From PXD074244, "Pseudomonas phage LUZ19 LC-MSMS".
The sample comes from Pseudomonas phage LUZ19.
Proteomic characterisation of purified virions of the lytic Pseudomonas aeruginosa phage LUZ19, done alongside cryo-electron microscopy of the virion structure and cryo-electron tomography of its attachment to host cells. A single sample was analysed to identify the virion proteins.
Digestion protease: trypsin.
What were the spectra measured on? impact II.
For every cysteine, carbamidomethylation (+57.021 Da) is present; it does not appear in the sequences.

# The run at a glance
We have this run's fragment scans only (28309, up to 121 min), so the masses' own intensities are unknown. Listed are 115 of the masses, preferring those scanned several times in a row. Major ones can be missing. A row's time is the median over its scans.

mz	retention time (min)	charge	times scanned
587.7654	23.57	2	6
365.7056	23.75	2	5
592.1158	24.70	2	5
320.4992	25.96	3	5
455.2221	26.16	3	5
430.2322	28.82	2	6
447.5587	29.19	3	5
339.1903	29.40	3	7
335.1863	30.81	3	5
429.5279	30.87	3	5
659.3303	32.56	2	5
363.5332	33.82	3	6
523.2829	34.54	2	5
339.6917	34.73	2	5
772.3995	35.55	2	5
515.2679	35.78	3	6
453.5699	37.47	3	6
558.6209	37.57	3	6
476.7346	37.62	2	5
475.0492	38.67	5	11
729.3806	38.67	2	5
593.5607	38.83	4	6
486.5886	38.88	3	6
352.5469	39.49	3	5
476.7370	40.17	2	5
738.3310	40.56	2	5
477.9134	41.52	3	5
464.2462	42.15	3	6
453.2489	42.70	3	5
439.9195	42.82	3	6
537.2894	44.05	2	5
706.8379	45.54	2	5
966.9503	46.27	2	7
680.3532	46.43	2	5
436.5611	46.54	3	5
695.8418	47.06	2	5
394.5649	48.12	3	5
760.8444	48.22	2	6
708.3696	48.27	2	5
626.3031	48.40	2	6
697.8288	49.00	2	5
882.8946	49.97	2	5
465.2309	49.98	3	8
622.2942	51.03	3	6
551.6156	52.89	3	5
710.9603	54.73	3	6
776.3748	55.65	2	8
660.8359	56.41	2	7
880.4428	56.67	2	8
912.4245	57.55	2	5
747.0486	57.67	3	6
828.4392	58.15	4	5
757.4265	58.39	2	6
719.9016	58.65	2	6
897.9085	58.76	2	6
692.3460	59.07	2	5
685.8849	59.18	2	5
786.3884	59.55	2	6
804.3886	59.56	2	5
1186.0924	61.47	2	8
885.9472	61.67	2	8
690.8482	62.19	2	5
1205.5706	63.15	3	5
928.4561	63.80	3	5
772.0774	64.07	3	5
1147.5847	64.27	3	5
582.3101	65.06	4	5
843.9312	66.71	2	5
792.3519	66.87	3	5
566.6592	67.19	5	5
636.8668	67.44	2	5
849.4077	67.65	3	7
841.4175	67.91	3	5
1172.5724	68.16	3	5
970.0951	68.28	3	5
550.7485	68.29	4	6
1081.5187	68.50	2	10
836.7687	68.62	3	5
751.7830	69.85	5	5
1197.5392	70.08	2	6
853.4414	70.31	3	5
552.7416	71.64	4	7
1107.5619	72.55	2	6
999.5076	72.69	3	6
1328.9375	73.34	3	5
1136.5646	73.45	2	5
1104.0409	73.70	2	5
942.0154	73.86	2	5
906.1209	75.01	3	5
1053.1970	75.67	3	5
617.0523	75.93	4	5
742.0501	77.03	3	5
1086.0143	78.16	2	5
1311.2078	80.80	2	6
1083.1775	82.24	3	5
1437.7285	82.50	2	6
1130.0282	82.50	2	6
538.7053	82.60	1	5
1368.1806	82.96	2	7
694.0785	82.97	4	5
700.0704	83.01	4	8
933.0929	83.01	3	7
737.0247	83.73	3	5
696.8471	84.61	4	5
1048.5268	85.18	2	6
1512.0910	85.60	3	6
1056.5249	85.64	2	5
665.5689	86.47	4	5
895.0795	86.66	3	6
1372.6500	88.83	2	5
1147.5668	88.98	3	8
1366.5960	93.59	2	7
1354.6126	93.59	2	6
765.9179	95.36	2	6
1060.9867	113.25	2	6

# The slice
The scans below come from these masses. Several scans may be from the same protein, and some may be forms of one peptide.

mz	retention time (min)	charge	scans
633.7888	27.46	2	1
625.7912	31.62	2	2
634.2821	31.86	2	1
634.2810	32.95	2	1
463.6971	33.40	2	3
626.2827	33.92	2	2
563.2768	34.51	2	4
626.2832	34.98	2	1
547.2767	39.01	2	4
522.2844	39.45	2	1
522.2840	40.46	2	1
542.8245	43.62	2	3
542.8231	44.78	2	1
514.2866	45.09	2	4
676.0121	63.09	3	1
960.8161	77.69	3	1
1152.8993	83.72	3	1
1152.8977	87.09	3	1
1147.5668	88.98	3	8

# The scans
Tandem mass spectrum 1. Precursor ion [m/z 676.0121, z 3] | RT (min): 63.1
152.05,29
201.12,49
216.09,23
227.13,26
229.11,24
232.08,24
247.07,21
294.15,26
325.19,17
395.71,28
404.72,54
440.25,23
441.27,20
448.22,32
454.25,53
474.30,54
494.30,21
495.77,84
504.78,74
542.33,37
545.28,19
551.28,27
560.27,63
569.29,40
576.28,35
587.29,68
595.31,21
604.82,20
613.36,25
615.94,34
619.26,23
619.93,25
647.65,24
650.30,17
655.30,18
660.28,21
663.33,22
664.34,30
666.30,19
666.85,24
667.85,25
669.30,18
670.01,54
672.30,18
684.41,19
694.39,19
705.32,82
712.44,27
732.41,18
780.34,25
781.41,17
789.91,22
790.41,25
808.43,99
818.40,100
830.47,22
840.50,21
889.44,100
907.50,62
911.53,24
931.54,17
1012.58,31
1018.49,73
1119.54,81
Marked peaks: 395.71 [b8-H2O++], 404.72 [b8++], 448.22 [y3], 454.25 [b9++], 495.77 [b10-H2O++], 504.78 [b10++], 560.27 [y9++], 569.29 [b11++], 576.28 [y4], 604.82 [b12++], 670.01 [prec-H2O+++], 694.39 [b7], 705.32 [y5], 789.91 [b15++], 790.41 [b8-H2O], 808.43 [b8], 818.40 [y6], 889.44 [y7], 907.50 [b9], 1018.49 [y8], 1119.54 [y9]
Putative IDs:
1. ALHTLGTNVTEALEQWDK - 99%

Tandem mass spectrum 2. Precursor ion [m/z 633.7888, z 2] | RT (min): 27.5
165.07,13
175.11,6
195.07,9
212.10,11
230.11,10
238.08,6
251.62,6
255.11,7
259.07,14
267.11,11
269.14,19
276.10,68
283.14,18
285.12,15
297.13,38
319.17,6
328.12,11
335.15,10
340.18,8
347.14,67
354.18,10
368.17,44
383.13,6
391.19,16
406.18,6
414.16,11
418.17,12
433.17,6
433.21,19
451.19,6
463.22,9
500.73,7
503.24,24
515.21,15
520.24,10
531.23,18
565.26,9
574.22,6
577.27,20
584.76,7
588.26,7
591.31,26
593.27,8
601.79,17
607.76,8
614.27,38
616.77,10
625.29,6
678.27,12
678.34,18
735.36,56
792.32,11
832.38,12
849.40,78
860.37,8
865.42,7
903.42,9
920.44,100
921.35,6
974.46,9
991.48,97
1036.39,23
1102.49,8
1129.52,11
Marked peaks: 259.07 [b2-NH3], 276.10 [b2], 347.14 [b3], 354.18 [b4-CH4SO], 391.19 [y3], 418.17 [b4], 591.31 [y5], 601.79 [prec-CH4SO++], 678.34 [y6], 735.36 [y7], 832.38 [y8-NH3], 849.40 [y8], 903.42 [y9-NH3], 920.44 [y9], 974.46 [y10-NH3], 991.48 [y10]
Putative IDs:
1. M[Oxidation]QAANGSSLTDR - 99%

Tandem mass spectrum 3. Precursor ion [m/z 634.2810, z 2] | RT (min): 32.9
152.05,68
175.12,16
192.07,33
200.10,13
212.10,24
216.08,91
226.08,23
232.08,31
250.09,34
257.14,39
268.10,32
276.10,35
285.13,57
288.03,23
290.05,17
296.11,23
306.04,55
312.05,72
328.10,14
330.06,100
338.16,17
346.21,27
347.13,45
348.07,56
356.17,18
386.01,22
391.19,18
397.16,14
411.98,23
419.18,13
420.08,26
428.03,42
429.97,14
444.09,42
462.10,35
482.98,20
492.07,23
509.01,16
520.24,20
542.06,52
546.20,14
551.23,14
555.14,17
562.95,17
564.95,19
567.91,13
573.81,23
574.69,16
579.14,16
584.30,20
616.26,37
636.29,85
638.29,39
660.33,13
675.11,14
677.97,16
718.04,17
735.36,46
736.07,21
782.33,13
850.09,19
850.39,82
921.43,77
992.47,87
Against scan 2, the neutral mass is about 0.98 Da heavier. The peaks in common include scan 2's b2, b3, y3 and y7. Moved by the same mass: scan 2's y8 to 850.39, y9 to 921.43, y10 to 992.47.
Marked peaks: 276.10 [b2], 347.13 [b3], 391.19 [y3], 660.33 [y6-H2O], 735.36 [y7], 850.39 [y8], 921.43 [y9], 992.47 [y10]
Putative IDs:
1. M[Oxidation]QAAN[Deamidated]GSSLTDR - 80%

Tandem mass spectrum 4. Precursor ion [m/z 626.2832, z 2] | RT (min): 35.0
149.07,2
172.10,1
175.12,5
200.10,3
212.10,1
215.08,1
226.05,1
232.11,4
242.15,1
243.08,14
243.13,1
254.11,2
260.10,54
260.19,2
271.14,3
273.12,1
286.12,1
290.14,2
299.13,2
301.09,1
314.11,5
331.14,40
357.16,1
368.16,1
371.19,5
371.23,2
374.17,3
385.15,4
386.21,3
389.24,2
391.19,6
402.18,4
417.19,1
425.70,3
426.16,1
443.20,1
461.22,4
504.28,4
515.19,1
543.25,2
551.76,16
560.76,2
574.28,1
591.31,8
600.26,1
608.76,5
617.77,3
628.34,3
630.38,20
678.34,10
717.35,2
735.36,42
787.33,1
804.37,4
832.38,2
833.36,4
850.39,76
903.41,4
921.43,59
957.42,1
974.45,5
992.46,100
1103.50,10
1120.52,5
Relative to scan 2, the neutral mass is about 15.01 Da lighter. Shared peaks include scan 2's y3, y5, y6 and y7.
Marked peaks: 243.08 [b2-NH3], 260.10 [b2], 273.12 [y2-NH3], 290.14 [y2], 314.11 [b3-NH3], 331.14 [b3], 374.17 [y3-NH3], 385.15 [b4-NH3], 391.19 [y3], 402.18 [b4], 417.19 [internal SLTD], 425.70 [y8++], 461.22 [y9++], 504.28 [y4], 551.76 [y11-H2O++], 560.76 [y11++], 574.28 [y5-NH3], 591.31 [y5], 617.77 [prec-NH3++], 678.34 [y6], 717.35 [y7-H2O], 735.36 [y7], 832.38 [y8-H2O], 833.36 [y8-NH3], 850.39 [y8], 903.41 [y9-H2O], 921.43 [y9], 974.45 [y10-H2O], 992.46 [y10], 1103.50 [y11-NH3], 1120.52 [y11]
Putative IDs:
1. MQAAN[Deamidated]GSSLTDR - 99%

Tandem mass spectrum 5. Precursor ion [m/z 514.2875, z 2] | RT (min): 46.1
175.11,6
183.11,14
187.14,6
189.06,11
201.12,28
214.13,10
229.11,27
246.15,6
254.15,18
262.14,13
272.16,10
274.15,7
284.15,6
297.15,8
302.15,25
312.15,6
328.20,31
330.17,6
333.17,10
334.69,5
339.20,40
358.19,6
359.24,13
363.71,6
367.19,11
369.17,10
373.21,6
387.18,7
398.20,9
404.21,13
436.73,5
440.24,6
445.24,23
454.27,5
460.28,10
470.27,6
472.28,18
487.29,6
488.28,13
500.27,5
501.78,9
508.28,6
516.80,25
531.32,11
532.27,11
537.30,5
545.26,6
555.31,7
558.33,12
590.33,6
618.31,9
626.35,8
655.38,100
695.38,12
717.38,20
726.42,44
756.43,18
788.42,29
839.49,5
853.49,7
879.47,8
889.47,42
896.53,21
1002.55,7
Marked peaks: 274.15 [a3], 297.15 [internal PAQ], 302.15 [b3], 328.20 [y6++], 339.20 [internal GIAP], 359.24 [y3], 363.71 [y7++], 470.27 [y4-NH3], 487.29 [y4], 558.33 [y5], 655.38 [y6], 726.42 [y7], 896.53 [y9]
Putative IDs:
1. MGIAPAQALR - 99%

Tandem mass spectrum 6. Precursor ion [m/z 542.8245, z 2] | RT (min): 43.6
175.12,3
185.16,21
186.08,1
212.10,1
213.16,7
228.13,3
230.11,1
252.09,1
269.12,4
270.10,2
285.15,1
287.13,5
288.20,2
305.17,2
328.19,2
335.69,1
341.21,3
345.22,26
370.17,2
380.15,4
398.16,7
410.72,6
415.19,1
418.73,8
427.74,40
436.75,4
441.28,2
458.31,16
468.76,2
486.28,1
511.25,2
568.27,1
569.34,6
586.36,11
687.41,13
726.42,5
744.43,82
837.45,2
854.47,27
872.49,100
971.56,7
Marked peaks: 288.20 [y2], 328.19 [y3-NH3], 335.69 [y6-NH3++], 341.21 [b3], 345.22 [y3], 415.19 [internal QGTQ], 427.74 [y8-H2O++], 436.75 [y8++], 441.28 [y4-NH3], 458.31 [y4], 486.28 [y9++], 569.34 [y5-NH3], 586.36 [y5], 687.41 [y6], 726.42 [y7-H2O], 744.43 [y7], 854.47 [y8-H2O], 872.49 [y8], 971.56 [y9]
Putative IDs:
1. LVQGTQLGLR - 99%

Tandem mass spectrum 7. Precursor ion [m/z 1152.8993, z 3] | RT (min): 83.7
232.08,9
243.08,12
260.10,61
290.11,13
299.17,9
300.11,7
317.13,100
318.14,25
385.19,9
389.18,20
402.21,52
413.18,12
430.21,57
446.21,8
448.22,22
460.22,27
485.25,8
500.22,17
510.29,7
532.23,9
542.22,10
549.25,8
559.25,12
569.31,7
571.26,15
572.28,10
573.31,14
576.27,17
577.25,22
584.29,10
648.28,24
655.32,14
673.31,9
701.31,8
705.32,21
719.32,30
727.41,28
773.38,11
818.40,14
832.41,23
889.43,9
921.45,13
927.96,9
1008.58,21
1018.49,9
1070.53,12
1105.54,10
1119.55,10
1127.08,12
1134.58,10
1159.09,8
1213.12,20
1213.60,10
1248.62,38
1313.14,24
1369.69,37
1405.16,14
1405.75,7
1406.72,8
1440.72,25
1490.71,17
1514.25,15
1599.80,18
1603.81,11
Relative to scan 1, the neutral mass is about 1430.66 Da heavier. The peaks in common include scan 1's y3, y4, y5, y6, y7, y8 and y9.
Marked peaks: 243.08 [b2-NH3], 260.10 [b2], 299.17 [internal QGI], 317.13 [b3], 389.18 [internal GIM[Oxidation]A], 402.21 [a4], 413.18 [b4-NH3], 430.21 [b4], 446.21 [internal QGIM[Oxidation]], 448.22 [y3], 549.25 [a5], 559.25 [b5-H2O], 576.27 [y4], 577.25 [b5], 648.28 [b6], 655.32 [b7-CH4SO], 701.31 [b7-H2O], 705.32 [y5], 719.32 [b7], 818.40 [y6], 832.41 [b8], 889.43 [y7], 921.45 [y16++], 1018.49 [y8], 1070.53 [y19++], 1119.55 [y9], 1127.08 [y20++], 1213.12 [y22++], 1248.62 [y23++], 1313.14 [y24++], 1369.69 [y25++], 1440.72 [y27++], 1490.71 [y13], 1514.25 [y28++], 1603.81 [y14]
Putative IDs:
1. MQGIM[Oxidation]AALEAGDINALHTLGTNVTEALEQWDK - 99%

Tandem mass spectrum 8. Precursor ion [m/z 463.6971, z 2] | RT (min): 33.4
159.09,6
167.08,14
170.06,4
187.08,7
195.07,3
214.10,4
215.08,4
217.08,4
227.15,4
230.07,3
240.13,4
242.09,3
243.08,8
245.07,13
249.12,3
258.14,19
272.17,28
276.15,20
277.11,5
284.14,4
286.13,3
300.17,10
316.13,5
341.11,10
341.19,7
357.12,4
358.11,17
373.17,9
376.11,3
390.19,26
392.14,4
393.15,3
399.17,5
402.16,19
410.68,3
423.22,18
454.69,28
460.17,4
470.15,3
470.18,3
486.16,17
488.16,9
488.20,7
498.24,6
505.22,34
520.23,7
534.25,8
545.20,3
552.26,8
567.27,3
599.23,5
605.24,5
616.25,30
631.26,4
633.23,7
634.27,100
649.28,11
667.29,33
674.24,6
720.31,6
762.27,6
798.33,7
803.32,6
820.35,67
Marked peaks: 242.09 [b2-H2O], 243.08 [b2-NH3], 258.14 [y2-H2O], 276.15 [y2], 357.12 [b3-H2O], 358.11 [b3-NH3], 376.11 [internal MDE], 392.14 [internal DEF], 423.22 [y3], 454.69 [prec-H2O++], 486.16 [b4-H2O], 534.25 [y4-H2O], 552.26 [y4], 633.23 [b5-H2O], 649.28 [y5-H2O], 667.29 [y5], 762.27 [b6-H2O], 798.33 [y6]
Putative IDs:
1. QMDEFEK - 99%

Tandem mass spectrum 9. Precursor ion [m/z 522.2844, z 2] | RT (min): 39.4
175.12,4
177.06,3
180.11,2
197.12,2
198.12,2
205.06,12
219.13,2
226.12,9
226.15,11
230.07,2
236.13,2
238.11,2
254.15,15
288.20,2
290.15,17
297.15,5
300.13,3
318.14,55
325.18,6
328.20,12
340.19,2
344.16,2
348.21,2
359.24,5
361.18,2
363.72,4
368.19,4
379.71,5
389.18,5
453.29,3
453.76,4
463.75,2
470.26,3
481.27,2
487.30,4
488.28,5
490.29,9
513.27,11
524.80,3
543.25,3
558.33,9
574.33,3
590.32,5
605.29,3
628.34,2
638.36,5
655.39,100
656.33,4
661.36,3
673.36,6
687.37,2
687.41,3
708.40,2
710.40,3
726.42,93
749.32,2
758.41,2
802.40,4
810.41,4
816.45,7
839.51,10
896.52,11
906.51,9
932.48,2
Compared with scan 5, the neutral mass is about 15.99 Da heavier. Shared peaks include that scan's y3, y4, y5, y6, y6++, y7, y7++ and y9. Shifted by that mass: that scan's b3 to 318.14.
Marked peaks: 175.12 [y1], 205.06 [b2], 254.15 [b3-CH4SO], 288.20 [y2], 290.15 [a3], 297.15 [internal PAQ], 300.13 [b3-H2O], 318.14 [b3], 325.18 [b4-CH4SO], 328.20 [y6++], 359.24 [y3], 363.72 [y7++], 368.19 [internal APAQ], 389.18 [b4], 470.26 [y4-NH3], 481.27 [internal PAQAL], 487.30 [y4], 490.29 [prec-CH4SO++], 513.27 [prec-H2O++], 558.33 [y5], 638.36 [y6-NH3], 655.39 [y6], 726.42 [y7], 839.51 [y8], 896.52 [y9]
Putative IDs:
1. M[Oxidation]GIAPAQALR - 99%
Probably co-isolated: LSSPATLNSR (2+, m/z 523.28): 590.32 [y5], 661.36 [y6], 758.41 [y7], 932.48 [y9]

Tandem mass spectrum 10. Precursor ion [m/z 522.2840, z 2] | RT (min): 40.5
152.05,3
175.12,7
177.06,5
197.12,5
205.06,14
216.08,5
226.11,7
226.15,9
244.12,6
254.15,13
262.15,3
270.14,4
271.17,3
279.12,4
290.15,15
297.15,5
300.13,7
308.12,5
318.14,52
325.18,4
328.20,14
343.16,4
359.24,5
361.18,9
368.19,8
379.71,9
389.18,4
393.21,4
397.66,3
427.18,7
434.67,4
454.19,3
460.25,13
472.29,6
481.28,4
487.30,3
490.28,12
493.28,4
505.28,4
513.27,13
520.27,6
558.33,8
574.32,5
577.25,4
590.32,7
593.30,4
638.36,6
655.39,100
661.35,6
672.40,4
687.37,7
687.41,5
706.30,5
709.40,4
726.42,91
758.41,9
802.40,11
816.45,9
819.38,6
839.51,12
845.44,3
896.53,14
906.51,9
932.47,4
The same precursor as scan 9. The peaks in common include scan 9's y3, y4, y5, y6, y6++, y7, y8 and y9.
Marked peaks: 175.12 [y1], 177.06 [a2], 205.06 [b2], 271.17 [y2-NH3], 290.15 [a3], 297.15 [internal PAQ], 300.13 [b3-H2O], 318.14 [b3], 325.18 [b4-CH4SO], 328.20 [y6++], 359.24 [y3], 368.19 [internal APAQ], 389.18 [b4], 481.28 [internal PAQAL], 487.30 [y4], 490.28 [prec-CH4SO++], 558.33 [y5], 638.36 [y6-NH3], 655.39 [y6], 709.40 [y7-NH3], 726.42 [y7], 839.51 [y8], 896.53 [y9]
Putative IDs:
1. M[Oxidation]GIAPAQALR - 99%

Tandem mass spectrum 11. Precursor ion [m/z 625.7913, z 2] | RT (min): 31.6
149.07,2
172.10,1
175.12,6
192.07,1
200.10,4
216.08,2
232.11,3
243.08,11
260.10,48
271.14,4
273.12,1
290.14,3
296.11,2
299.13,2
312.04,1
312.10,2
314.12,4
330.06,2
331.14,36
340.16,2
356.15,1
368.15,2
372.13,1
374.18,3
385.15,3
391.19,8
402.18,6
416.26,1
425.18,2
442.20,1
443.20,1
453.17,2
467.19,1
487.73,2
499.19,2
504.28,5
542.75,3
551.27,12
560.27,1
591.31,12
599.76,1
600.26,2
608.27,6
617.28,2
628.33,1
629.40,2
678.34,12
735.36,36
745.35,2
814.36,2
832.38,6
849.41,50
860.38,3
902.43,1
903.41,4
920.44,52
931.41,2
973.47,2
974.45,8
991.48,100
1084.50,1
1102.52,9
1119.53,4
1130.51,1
Compared with scan 4, the neutral mass is about 0.98 Da lighter. Shared peaks include that scan's b3, b4, y2, y3, y4, y5, y6 and y7. Moved by the same mass, divided by the ion's charge: scan 4's y8 to 849.41, y9 to 920.44, y10 to 991.48, y11 to 1119.53, y11++ to 560.27.
Marked peaks: 175.12 [y1], 232.11 [a2], 243.08 [b2-NH3], 260.10 [b2], 271.14 [internal QAA], 273.12 [y2-NH3], 290.14 [y2], 314.12 [b3-NH3], 331.14 [b3], 385.15 [b4-NH3], 391.19 [y3], 402.18 [b4], 487.73 [y10-NH3++], 499.19 [b5-NH3], 504.28 [y4], 551.27 [y11-H2O++], 560.27 [y11++], 591.31 [y5], 617.28 [prec-NH3++], 678.34 [y6], 735.36 [y7], 832.38 [y8-NH3], 849.41 [y8], 860.38 [b9], 902.43 [y9-H2O], 903.41 [y9-NH3], 920.44 [y9], 973.47 [y10-H2O], 974.45 [y10-NH3], 991.48 [y10], 1102.52 [y11-NH3], 1119.53 [y11]
Putative IDs:
1. MQAANGSSLTDR - 99%

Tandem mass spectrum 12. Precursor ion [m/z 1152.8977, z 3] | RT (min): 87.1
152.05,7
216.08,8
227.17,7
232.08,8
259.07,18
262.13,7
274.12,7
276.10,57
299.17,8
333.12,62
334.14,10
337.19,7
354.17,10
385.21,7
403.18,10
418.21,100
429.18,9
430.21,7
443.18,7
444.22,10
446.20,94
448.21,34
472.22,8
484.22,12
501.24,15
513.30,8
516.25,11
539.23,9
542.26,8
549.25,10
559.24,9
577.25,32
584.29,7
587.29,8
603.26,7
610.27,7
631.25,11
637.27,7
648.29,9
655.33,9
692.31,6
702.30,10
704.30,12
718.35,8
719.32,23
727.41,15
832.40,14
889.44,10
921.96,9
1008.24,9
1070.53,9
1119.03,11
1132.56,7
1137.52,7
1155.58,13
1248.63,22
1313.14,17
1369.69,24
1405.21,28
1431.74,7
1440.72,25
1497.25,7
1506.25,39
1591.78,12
The same precursor as scan 7, but 3 min later. A modification may sit on another residue here, which would move the fragments between the two sites. Recurring here: that scan's b8, y3, y7, y19++, y23++, y24++, y25++ and y27++.
Marked peaks: 259.07 [b2-NH3], 274.12 [internal MAA], 276.10 [b2], 333.12 [b3], 385.21 [internal AALE], 418.21 [a4], 429.18 [b4-NH3], 430.21 [y3-H2O], 446.20 [b4], 448.21 [y3], 501.24 [y8-NH3++], 549.25 [a5], 559.24 [b5-H2O], 577.25 [b5], 584.29 [b6-CH4SO], 631.25 [b6-NH3], 648.29 [b6], 655.33 [b7-CH4SO], 702.30 [b7-NH3], 719.32 [b7], 832.40 [b8], 889.44 [y7], 1070.53 [y19++], 1248.63 [y23++], 1313.14 [y24++], 1369.69 [y25++], 1405.21 [y26++], 1431.74 [y27-H2O++], 1440.72 [y27++], 1497.25 [y28-H2O++], 1506.25 [y28++]
Putative IDs:
1. M[Oxidation]QGIMAALEAGDINALHTLGTNVTEALEQWDK - 90%

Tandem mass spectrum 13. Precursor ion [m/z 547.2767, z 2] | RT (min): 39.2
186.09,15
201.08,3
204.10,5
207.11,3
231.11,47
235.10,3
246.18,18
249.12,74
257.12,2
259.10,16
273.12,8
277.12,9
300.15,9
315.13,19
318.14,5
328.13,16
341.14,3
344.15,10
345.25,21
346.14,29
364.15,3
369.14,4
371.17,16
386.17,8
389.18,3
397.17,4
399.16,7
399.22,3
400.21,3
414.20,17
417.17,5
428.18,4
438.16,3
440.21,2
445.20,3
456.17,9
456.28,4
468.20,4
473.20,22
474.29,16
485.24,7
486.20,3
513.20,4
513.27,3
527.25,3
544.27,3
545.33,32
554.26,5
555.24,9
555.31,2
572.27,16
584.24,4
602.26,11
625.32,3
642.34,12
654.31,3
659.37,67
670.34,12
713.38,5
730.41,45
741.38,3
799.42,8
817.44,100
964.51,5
Marked peaks: 186.09 [internal AN], 246.18 [y2], 249.12 [a2], 257.12 [internal ANA], 259.10 [b2-H2O], 273.12 [internal SAN], 277.12 [b2], 300.15 [internal AEV], 315.13 [internal NAE], 344.15 [internal SANA], 345.25 [y3], 346.14 [b3-H2O], 364.15 [b3], 386.17 [internal ANAE], 400.21 [y8-H2O++], 414.20 [internal NAEV], 417.17 [b4-H2O], 456.28 [y4-H2O], 474.29 [y4], 545.33 [y5], 602.26 [b6-H2O], 642.34 [y6-NH3], 659.37 [y6], 713.38 [y7-NH3], 730.41 [y7], 799.42 [y8-H2O], 817.44 [y8], 964.51 [y9]
Putative IDs:
1. EFSANAEVVK - 99%

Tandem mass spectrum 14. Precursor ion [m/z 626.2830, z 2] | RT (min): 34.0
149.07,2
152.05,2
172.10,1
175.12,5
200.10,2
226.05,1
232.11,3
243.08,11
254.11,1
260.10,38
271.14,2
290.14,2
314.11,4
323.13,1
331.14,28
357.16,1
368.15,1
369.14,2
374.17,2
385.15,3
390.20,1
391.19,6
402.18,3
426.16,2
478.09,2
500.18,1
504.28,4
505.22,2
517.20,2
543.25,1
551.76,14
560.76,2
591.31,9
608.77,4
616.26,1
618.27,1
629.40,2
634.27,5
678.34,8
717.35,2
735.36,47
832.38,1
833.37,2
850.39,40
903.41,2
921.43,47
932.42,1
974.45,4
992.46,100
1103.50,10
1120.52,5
Same precursor as scan 4. The peaks in common include that scan's y5, y6, y7, y8, y9, y10, y11 and y11++.
Marked peaks: 243.08 [b2-NH3], 260.10 [b2], 290.14 [y2], 314.11 [b3-NH3], 331.14 [b3], 374.17 [y3-NH3], 385.15 [b4-NH3], 391.19 [y3], 402.18 [b4], 500.18 [b5-NH3], 504.28 [y4], 517.20 [b5], 551.76 [y11-H2O++], 560.76 [y11++], 591.31 [y5], 678.34 [y6], 717.35 [y7-H2O], 735.36 [y7], 832.38 [y8-H2O], 833.37 [y8-NH3], 850.39 [y8], 903.41 [y9-H2O], 921.43 [y9], 974.45 [y10-H2O], 992.46 [y10], 1103.50 [y11-NH3], 1120.52 [y11]
Putative IDs:
1. MQAAN[Deamidated]GSSLTDR - 99%

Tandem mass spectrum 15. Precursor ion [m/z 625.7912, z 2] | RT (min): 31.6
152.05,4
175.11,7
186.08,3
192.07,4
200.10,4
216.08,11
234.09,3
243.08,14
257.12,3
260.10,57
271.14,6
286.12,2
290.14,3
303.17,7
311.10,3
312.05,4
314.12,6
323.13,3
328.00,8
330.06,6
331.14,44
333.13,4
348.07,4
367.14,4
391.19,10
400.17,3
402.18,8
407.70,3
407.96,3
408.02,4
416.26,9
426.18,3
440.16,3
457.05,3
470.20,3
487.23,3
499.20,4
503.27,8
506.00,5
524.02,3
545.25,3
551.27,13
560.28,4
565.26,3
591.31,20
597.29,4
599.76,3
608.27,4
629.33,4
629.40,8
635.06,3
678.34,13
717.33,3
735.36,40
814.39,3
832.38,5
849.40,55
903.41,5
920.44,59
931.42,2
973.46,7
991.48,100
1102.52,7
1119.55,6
The same precursor as scan 11 and at about the same time. The peaks in common include that scan's y5, y6, y7, y8, y9, y10, y11 and y11++.
Marked peaks: 243.08 [b2-NH3], 257.12 [internal AAN], 260.10 [b2], 271.14 [internal QAA], 290.14 [y2], 314.12 [b3-NH3], 331.14 [b3], 391.19 [y3], 402.18 [b4], 487.23 [y10-H2O++], 499.20 [b5-NH3], 551.27 [y11-H2O++], 560.28 [y11++], 591.31 [y5], 678.34 [y6], 735.36 [y7], 832.38 [y8-NH3], 849.40 [y8], 903.41 [y9-NH3], 920.44 [y9], 973.46 [y10-H2O], 991.48 [y10], 1102.52 [y11-NH3], 1119.55 [y11]
Putative IDs:
1. MQAANGSSLTDR - 99%

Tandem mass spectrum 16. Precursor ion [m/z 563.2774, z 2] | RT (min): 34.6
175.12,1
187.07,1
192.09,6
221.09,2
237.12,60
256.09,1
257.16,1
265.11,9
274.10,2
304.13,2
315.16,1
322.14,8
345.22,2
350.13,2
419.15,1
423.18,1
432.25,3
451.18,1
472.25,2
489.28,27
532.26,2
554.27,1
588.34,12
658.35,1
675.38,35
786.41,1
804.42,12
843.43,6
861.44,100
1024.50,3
Marked peaks: 175.12 [y1], 237.12 [a2], 256.09 [internal GES-H2O], 257.16 [y2-NH3], 265.11 [b2], 274.10 [internal GES], 304.13 [b3-H2O], 315.16 [internal VGSA], 322.14 [b3], 345.22 [y3], 350.13 [internal YGE], 423.18 [a4], 432.25 [y4], 451.18 [b4], 472.25 [y5-NH3], 489.28 [y5], 554.27 [prec-H2O++], 588.34 [y6], 658.35 [y7-NH3], 675.38 [y7], 786.41 [y8-H2O], 804.42 [y8], 843.43 [y9-H2O], 861.44 [y9], 1024.50 [y10]
Putative IDs:
1. TYGESVGSAVR - 99%

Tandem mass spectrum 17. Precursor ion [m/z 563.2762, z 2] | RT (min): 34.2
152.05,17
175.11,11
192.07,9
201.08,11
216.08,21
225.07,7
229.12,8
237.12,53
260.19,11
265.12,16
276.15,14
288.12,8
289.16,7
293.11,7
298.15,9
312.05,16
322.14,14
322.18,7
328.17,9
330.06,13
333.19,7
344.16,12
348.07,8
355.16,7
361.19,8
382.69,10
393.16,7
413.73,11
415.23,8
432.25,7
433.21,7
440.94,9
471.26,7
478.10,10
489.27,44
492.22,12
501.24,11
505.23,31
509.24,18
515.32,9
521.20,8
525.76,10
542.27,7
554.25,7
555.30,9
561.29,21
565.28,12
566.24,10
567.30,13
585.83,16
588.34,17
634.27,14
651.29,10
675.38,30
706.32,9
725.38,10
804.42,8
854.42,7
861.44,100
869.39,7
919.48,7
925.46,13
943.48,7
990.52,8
The same precursor as scan 16 and at about the same time. Shared peaks include scan 16's b3, y1, y4, y5, y6, y7, y8 and y9.
Marked peaks: 175.11 [y1], 237.12 [a2], 265.12 [b2], 322.14 [b3], 415.23 [y4-NH3], 432.25 [y4], 471.26 [y5-H2O], 489.27 [y5], 588.34 [y6], 675.38 [y7], 804.42 [y8], 861.44 [y9]
Putative IDs:
1. TYGESVGSAVR - 99%

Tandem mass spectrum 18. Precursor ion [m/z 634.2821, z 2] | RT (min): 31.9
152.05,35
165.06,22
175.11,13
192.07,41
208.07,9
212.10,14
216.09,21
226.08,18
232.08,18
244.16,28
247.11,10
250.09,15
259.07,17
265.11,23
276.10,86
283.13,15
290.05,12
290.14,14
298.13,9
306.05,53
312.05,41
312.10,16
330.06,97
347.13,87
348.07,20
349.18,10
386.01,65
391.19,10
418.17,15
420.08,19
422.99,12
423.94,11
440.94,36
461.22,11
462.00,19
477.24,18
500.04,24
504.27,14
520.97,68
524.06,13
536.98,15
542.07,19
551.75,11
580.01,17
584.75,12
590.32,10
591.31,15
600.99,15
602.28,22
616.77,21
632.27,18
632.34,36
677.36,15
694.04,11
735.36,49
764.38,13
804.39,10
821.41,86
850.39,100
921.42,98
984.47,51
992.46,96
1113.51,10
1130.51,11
Compared with scan 2, this peptide measures about 0.99 Da heavier. Shared peaks include scan 2's b2, b3, b4, y3, y5 and y7. Shifted by that mass: that scan's y8 to 850.39, y9 to 921.42, y10 to 992.46.
Marked peaks: 259.07 [b2-NH3], 276.10 [b2], 290.14 [y2], 347.13 [b3], 391.19 [y3], 418.17 [b4], 461.22 [y9++], 551.75 [y11-H2O++], 591.31 [y5], 602.28 [prec-CH4SO++], 735.36 [y7], 850.39 [y8], 921.42 [y9], 992.46 [y10]
Putative IDs:
1. M[Oxidation]QAAN[Deamidated]GSSLTDR - 99%

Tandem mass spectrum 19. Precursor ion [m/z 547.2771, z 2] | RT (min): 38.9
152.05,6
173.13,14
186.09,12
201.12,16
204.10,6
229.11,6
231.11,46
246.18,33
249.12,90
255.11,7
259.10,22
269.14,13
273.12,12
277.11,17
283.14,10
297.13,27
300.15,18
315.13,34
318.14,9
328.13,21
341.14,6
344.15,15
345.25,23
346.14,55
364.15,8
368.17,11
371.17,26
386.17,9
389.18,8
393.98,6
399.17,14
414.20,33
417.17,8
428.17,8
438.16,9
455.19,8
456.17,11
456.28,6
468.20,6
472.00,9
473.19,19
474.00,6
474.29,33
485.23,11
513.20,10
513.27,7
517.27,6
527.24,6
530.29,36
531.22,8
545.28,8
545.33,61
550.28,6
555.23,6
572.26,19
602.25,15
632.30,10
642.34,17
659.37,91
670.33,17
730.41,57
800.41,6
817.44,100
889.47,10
Same precursor as scan 13 and at about the same time. Recurring here: scan 13's b3, y2, y3, y4, y5, y6, y7 and y8.
Marked peaks: 186.09 [internal AN], 246.18 [y2], 249.12 [a2], 273.12 [internal SAN], 277.11 [b2], 300.15 [internal AEV], 315.13 [internal NAE], 345.25 [y3], 346.14 [b3-H2O], 364.15 [b3], 386.17 [internal ANAE], 414.20 [internal NAEV], 417.17 [b4-H2O], 456.28 [y4-H2O], 474.29 [y4], 531.22 [b5-H2O], 545.33 [y5], 602.25 [b6-H2O], 642.34 [y6-NH3], 659.37 [y6], 730.41 [y7], 800.41 [y8-NH3], 817.44 [y8]
Putative IDs:
1. EFSANAEVVK - 99%

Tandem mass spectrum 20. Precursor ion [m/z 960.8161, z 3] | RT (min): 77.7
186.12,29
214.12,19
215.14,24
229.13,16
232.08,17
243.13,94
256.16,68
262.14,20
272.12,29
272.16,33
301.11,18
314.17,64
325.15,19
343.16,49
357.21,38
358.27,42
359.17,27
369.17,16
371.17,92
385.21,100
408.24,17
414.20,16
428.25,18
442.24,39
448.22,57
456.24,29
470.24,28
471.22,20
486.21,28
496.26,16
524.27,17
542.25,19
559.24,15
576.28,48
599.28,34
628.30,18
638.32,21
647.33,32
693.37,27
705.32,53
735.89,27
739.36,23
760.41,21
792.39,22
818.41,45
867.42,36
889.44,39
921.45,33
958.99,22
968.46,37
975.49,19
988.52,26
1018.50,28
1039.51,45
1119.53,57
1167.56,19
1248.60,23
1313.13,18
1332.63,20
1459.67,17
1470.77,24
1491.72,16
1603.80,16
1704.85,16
Relative to scan 1, this peptide measures about 854.41 Da heavier. Shared peaks include that scan's y3, y4, y5, y6, y7, y8 and y9.
Marked peaks: 256.16 [b3], 262.14 [y2], 272.16 [internal TLG], 314.17 [internal ALE], 357.21 [a4], 385.21 [b4], 448.22 [y3], 456.24 [b5], 559.24 [y4-NH3], 576.28 [y4], 628.30 [b7], 705.32 [y5], 818.41 [y6], 889.44 [y7], 921.45 [y16++], 1018.50 [y8], 1119.53 [y9], 1248.60 [y23++], 1313.13 [y24++], 1332.63 [y11], 1603.80 [y14], 1704.85 [y15]
Putative IDs:
1. AALEAGDINALHTLGTNVTEALEQWDK - 99%

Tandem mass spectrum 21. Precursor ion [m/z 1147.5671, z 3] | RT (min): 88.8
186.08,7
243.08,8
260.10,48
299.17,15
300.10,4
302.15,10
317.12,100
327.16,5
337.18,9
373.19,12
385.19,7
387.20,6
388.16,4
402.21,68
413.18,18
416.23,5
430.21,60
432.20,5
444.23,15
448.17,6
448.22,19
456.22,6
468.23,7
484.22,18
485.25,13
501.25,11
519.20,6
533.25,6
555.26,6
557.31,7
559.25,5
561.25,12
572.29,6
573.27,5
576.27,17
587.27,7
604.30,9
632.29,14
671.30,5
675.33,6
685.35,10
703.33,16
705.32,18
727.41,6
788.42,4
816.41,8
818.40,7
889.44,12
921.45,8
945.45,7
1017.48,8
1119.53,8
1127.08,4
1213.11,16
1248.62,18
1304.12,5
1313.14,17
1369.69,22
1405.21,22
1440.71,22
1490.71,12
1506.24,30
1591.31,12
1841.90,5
Relative to scan 12, the neutral mass is about 15.99 Da lighter. The peaks in common include scan 12's y3, y7, y23++, y24++, y25++, y26++, y27++ and y28++. Shifted by that mass: that scan's b2 to 260.10, b3 to 317.12, b4 to 430.21, b5 to 561.25, b6 to 632.29.
Marked peaks: 243.08 [b2-NH3], 260.10 [b2], 300.10 [b3-NH3], 317.12 [b3], 373.19 [internal GIMA], 402.21 [a4], 413.18 [b4-NH3], 430.21 [b4], 448.22 [y3], 533.25 [a5], 559.25 [y4-NH3], 561.25 [b5], 576.27 [y4], 604.30 [a6], 632.29 [b6], 675.33 [a7], 703.33 [b7], 705.32 [y5], 788.42 [a8], 816.41 [b8], 818.40 [y6], 889.44 [y7], 921.45 [y16++], 945.45 [b9], 1119.53 [y9], 1127.08 [y20++], 1213.11 [y22++], 1248.62 [y23++], 1304.12 [y24-H2O++], 1313.14 [y24++], 1369.69 [y25++], 1405.21 [y26++], 1440.71 [y27++], 1490.71 [y13], 1506.24 [y28++], 1591.31 [y30++], 1841.90 [y16]
Putative IDs:
1. MQGIMAALEAGDINALHTLGTNVTEALEQWDK - 99%

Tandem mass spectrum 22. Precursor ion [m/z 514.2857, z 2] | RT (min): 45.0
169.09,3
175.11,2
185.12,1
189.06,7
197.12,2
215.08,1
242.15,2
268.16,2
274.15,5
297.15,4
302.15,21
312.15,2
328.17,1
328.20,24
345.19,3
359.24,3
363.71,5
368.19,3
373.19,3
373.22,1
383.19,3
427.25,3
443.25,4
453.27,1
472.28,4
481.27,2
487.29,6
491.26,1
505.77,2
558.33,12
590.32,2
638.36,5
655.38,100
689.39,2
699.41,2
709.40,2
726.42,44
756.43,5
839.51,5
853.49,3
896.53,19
The same precursor as scan 5. Shared peaks include scan 5's y3, y4, y5, y6, y6++, y7, y7++ and y9.
Marked peaks: 189.06 [b2], 242.15 [internal GIA], 274.15 [a3], 297.15 [internal PAQ], 302.15 [b3], 328.20 [y6++], 345.19 [a4], 359.24 [y3], 363.71 [y7++], 368.19 [internal APAQ], 373.19 [b4], 481.27 [internal PAQAL], 487.29 [y4], 505.77 [prec-NH3++], 558.33 [y5], 638.36 [y6-NH3], 655.38 [y6], 709.40 [y7-NH3], 726.42 [y7], 839.51 [y8], 896.53 [y9]
Putative IDs:
1. MGIAPAQALR - 99%

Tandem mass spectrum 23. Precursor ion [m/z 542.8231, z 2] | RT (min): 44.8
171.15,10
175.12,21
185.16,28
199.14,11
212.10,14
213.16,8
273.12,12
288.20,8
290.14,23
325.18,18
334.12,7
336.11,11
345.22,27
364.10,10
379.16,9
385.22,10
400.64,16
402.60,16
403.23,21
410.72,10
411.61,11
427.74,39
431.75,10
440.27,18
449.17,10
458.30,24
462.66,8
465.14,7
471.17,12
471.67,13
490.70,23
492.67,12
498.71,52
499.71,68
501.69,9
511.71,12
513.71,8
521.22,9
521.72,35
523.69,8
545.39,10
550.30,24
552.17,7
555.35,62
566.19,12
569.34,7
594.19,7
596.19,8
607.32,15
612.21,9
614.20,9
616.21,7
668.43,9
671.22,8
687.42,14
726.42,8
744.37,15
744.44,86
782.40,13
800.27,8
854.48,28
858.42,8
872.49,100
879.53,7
The same precursor as scan 6. The peaks in common include that scan's y2, y3, y4, y6, y7 and y8.
Marked peaks: 175.12 [y1], 185.16 [a2], 213.16 [b2], 288.20 [y2], 345.22 [y3], 427.74 [y8-H2O++], 458.30 [y4], 569.34 [y5-NH3], 687.42 [y6], 726.42 [y7-H2O], 744.44 [y7], 854.48 [y8-H2O], 872.49 [y8]
Putative IDs:
1. LVQGTQLGLR - 99%

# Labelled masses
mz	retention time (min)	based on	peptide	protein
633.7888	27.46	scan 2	M[Oxidation]QAANGSSLTDR	gp36
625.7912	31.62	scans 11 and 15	MQAANGSSLTDR	gp36
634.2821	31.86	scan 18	M[Oxidation]QAAN[Deamidated]GSSLTDR	gp36
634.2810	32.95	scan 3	M[Oxidation]QAAN[Deamidated]GSSLTDR (uncertain)	gp36, if the peptide is right
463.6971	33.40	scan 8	QMDEFEK	gp36
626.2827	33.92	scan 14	MQAAN[Deamidated]GSSLTDR	gp36
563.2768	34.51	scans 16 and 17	TYGESVGSAVR	gp36
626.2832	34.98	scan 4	MQAAN[Deamidated]GSSLTDR	gp36
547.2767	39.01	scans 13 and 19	EFSANAEVVK	gp36
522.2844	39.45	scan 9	M[Oxidation]GIAPAQALR	gp36
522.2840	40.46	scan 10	M[Oxidation]GIAPAQALR	gp36
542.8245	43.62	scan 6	LVQGTQLGLR	gp36
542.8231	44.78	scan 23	LVQGTQLGLR	gp36
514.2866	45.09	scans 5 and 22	MGIAPAQALR	gp36
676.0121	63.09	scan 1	ALHTLGTNVTEALEQWDK	gp36
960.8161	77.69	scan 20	AALEAGDINALHTLGTNVTEALEQWDK	gp36
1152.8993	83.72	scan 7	MQGIM[Oxidation]AALEAGDINALHTLGTNVTEALEQWDK	gp36
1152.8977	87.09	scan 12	M[Oxidation]QGIMAALEAGDINALHTLGTNVTEALEQWDK	gp36
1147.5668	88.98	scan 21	MQGIMAALEAGDINALHTLGTNVTEALEQWDK	gp36

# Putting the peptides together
- Scans 1, 2, 4, 5, 6, 7, 8, 9, 10, 11, 12, 13, 14, 15, 16, 17, 18, 19, 20, 21, 22 and 23: 9 peptides of Internal virion protein (gp36, A9J7C3). These scans cover residues 353-406, 413-423 and 483-509 of its 898 residues. Scan 3 may belong here too.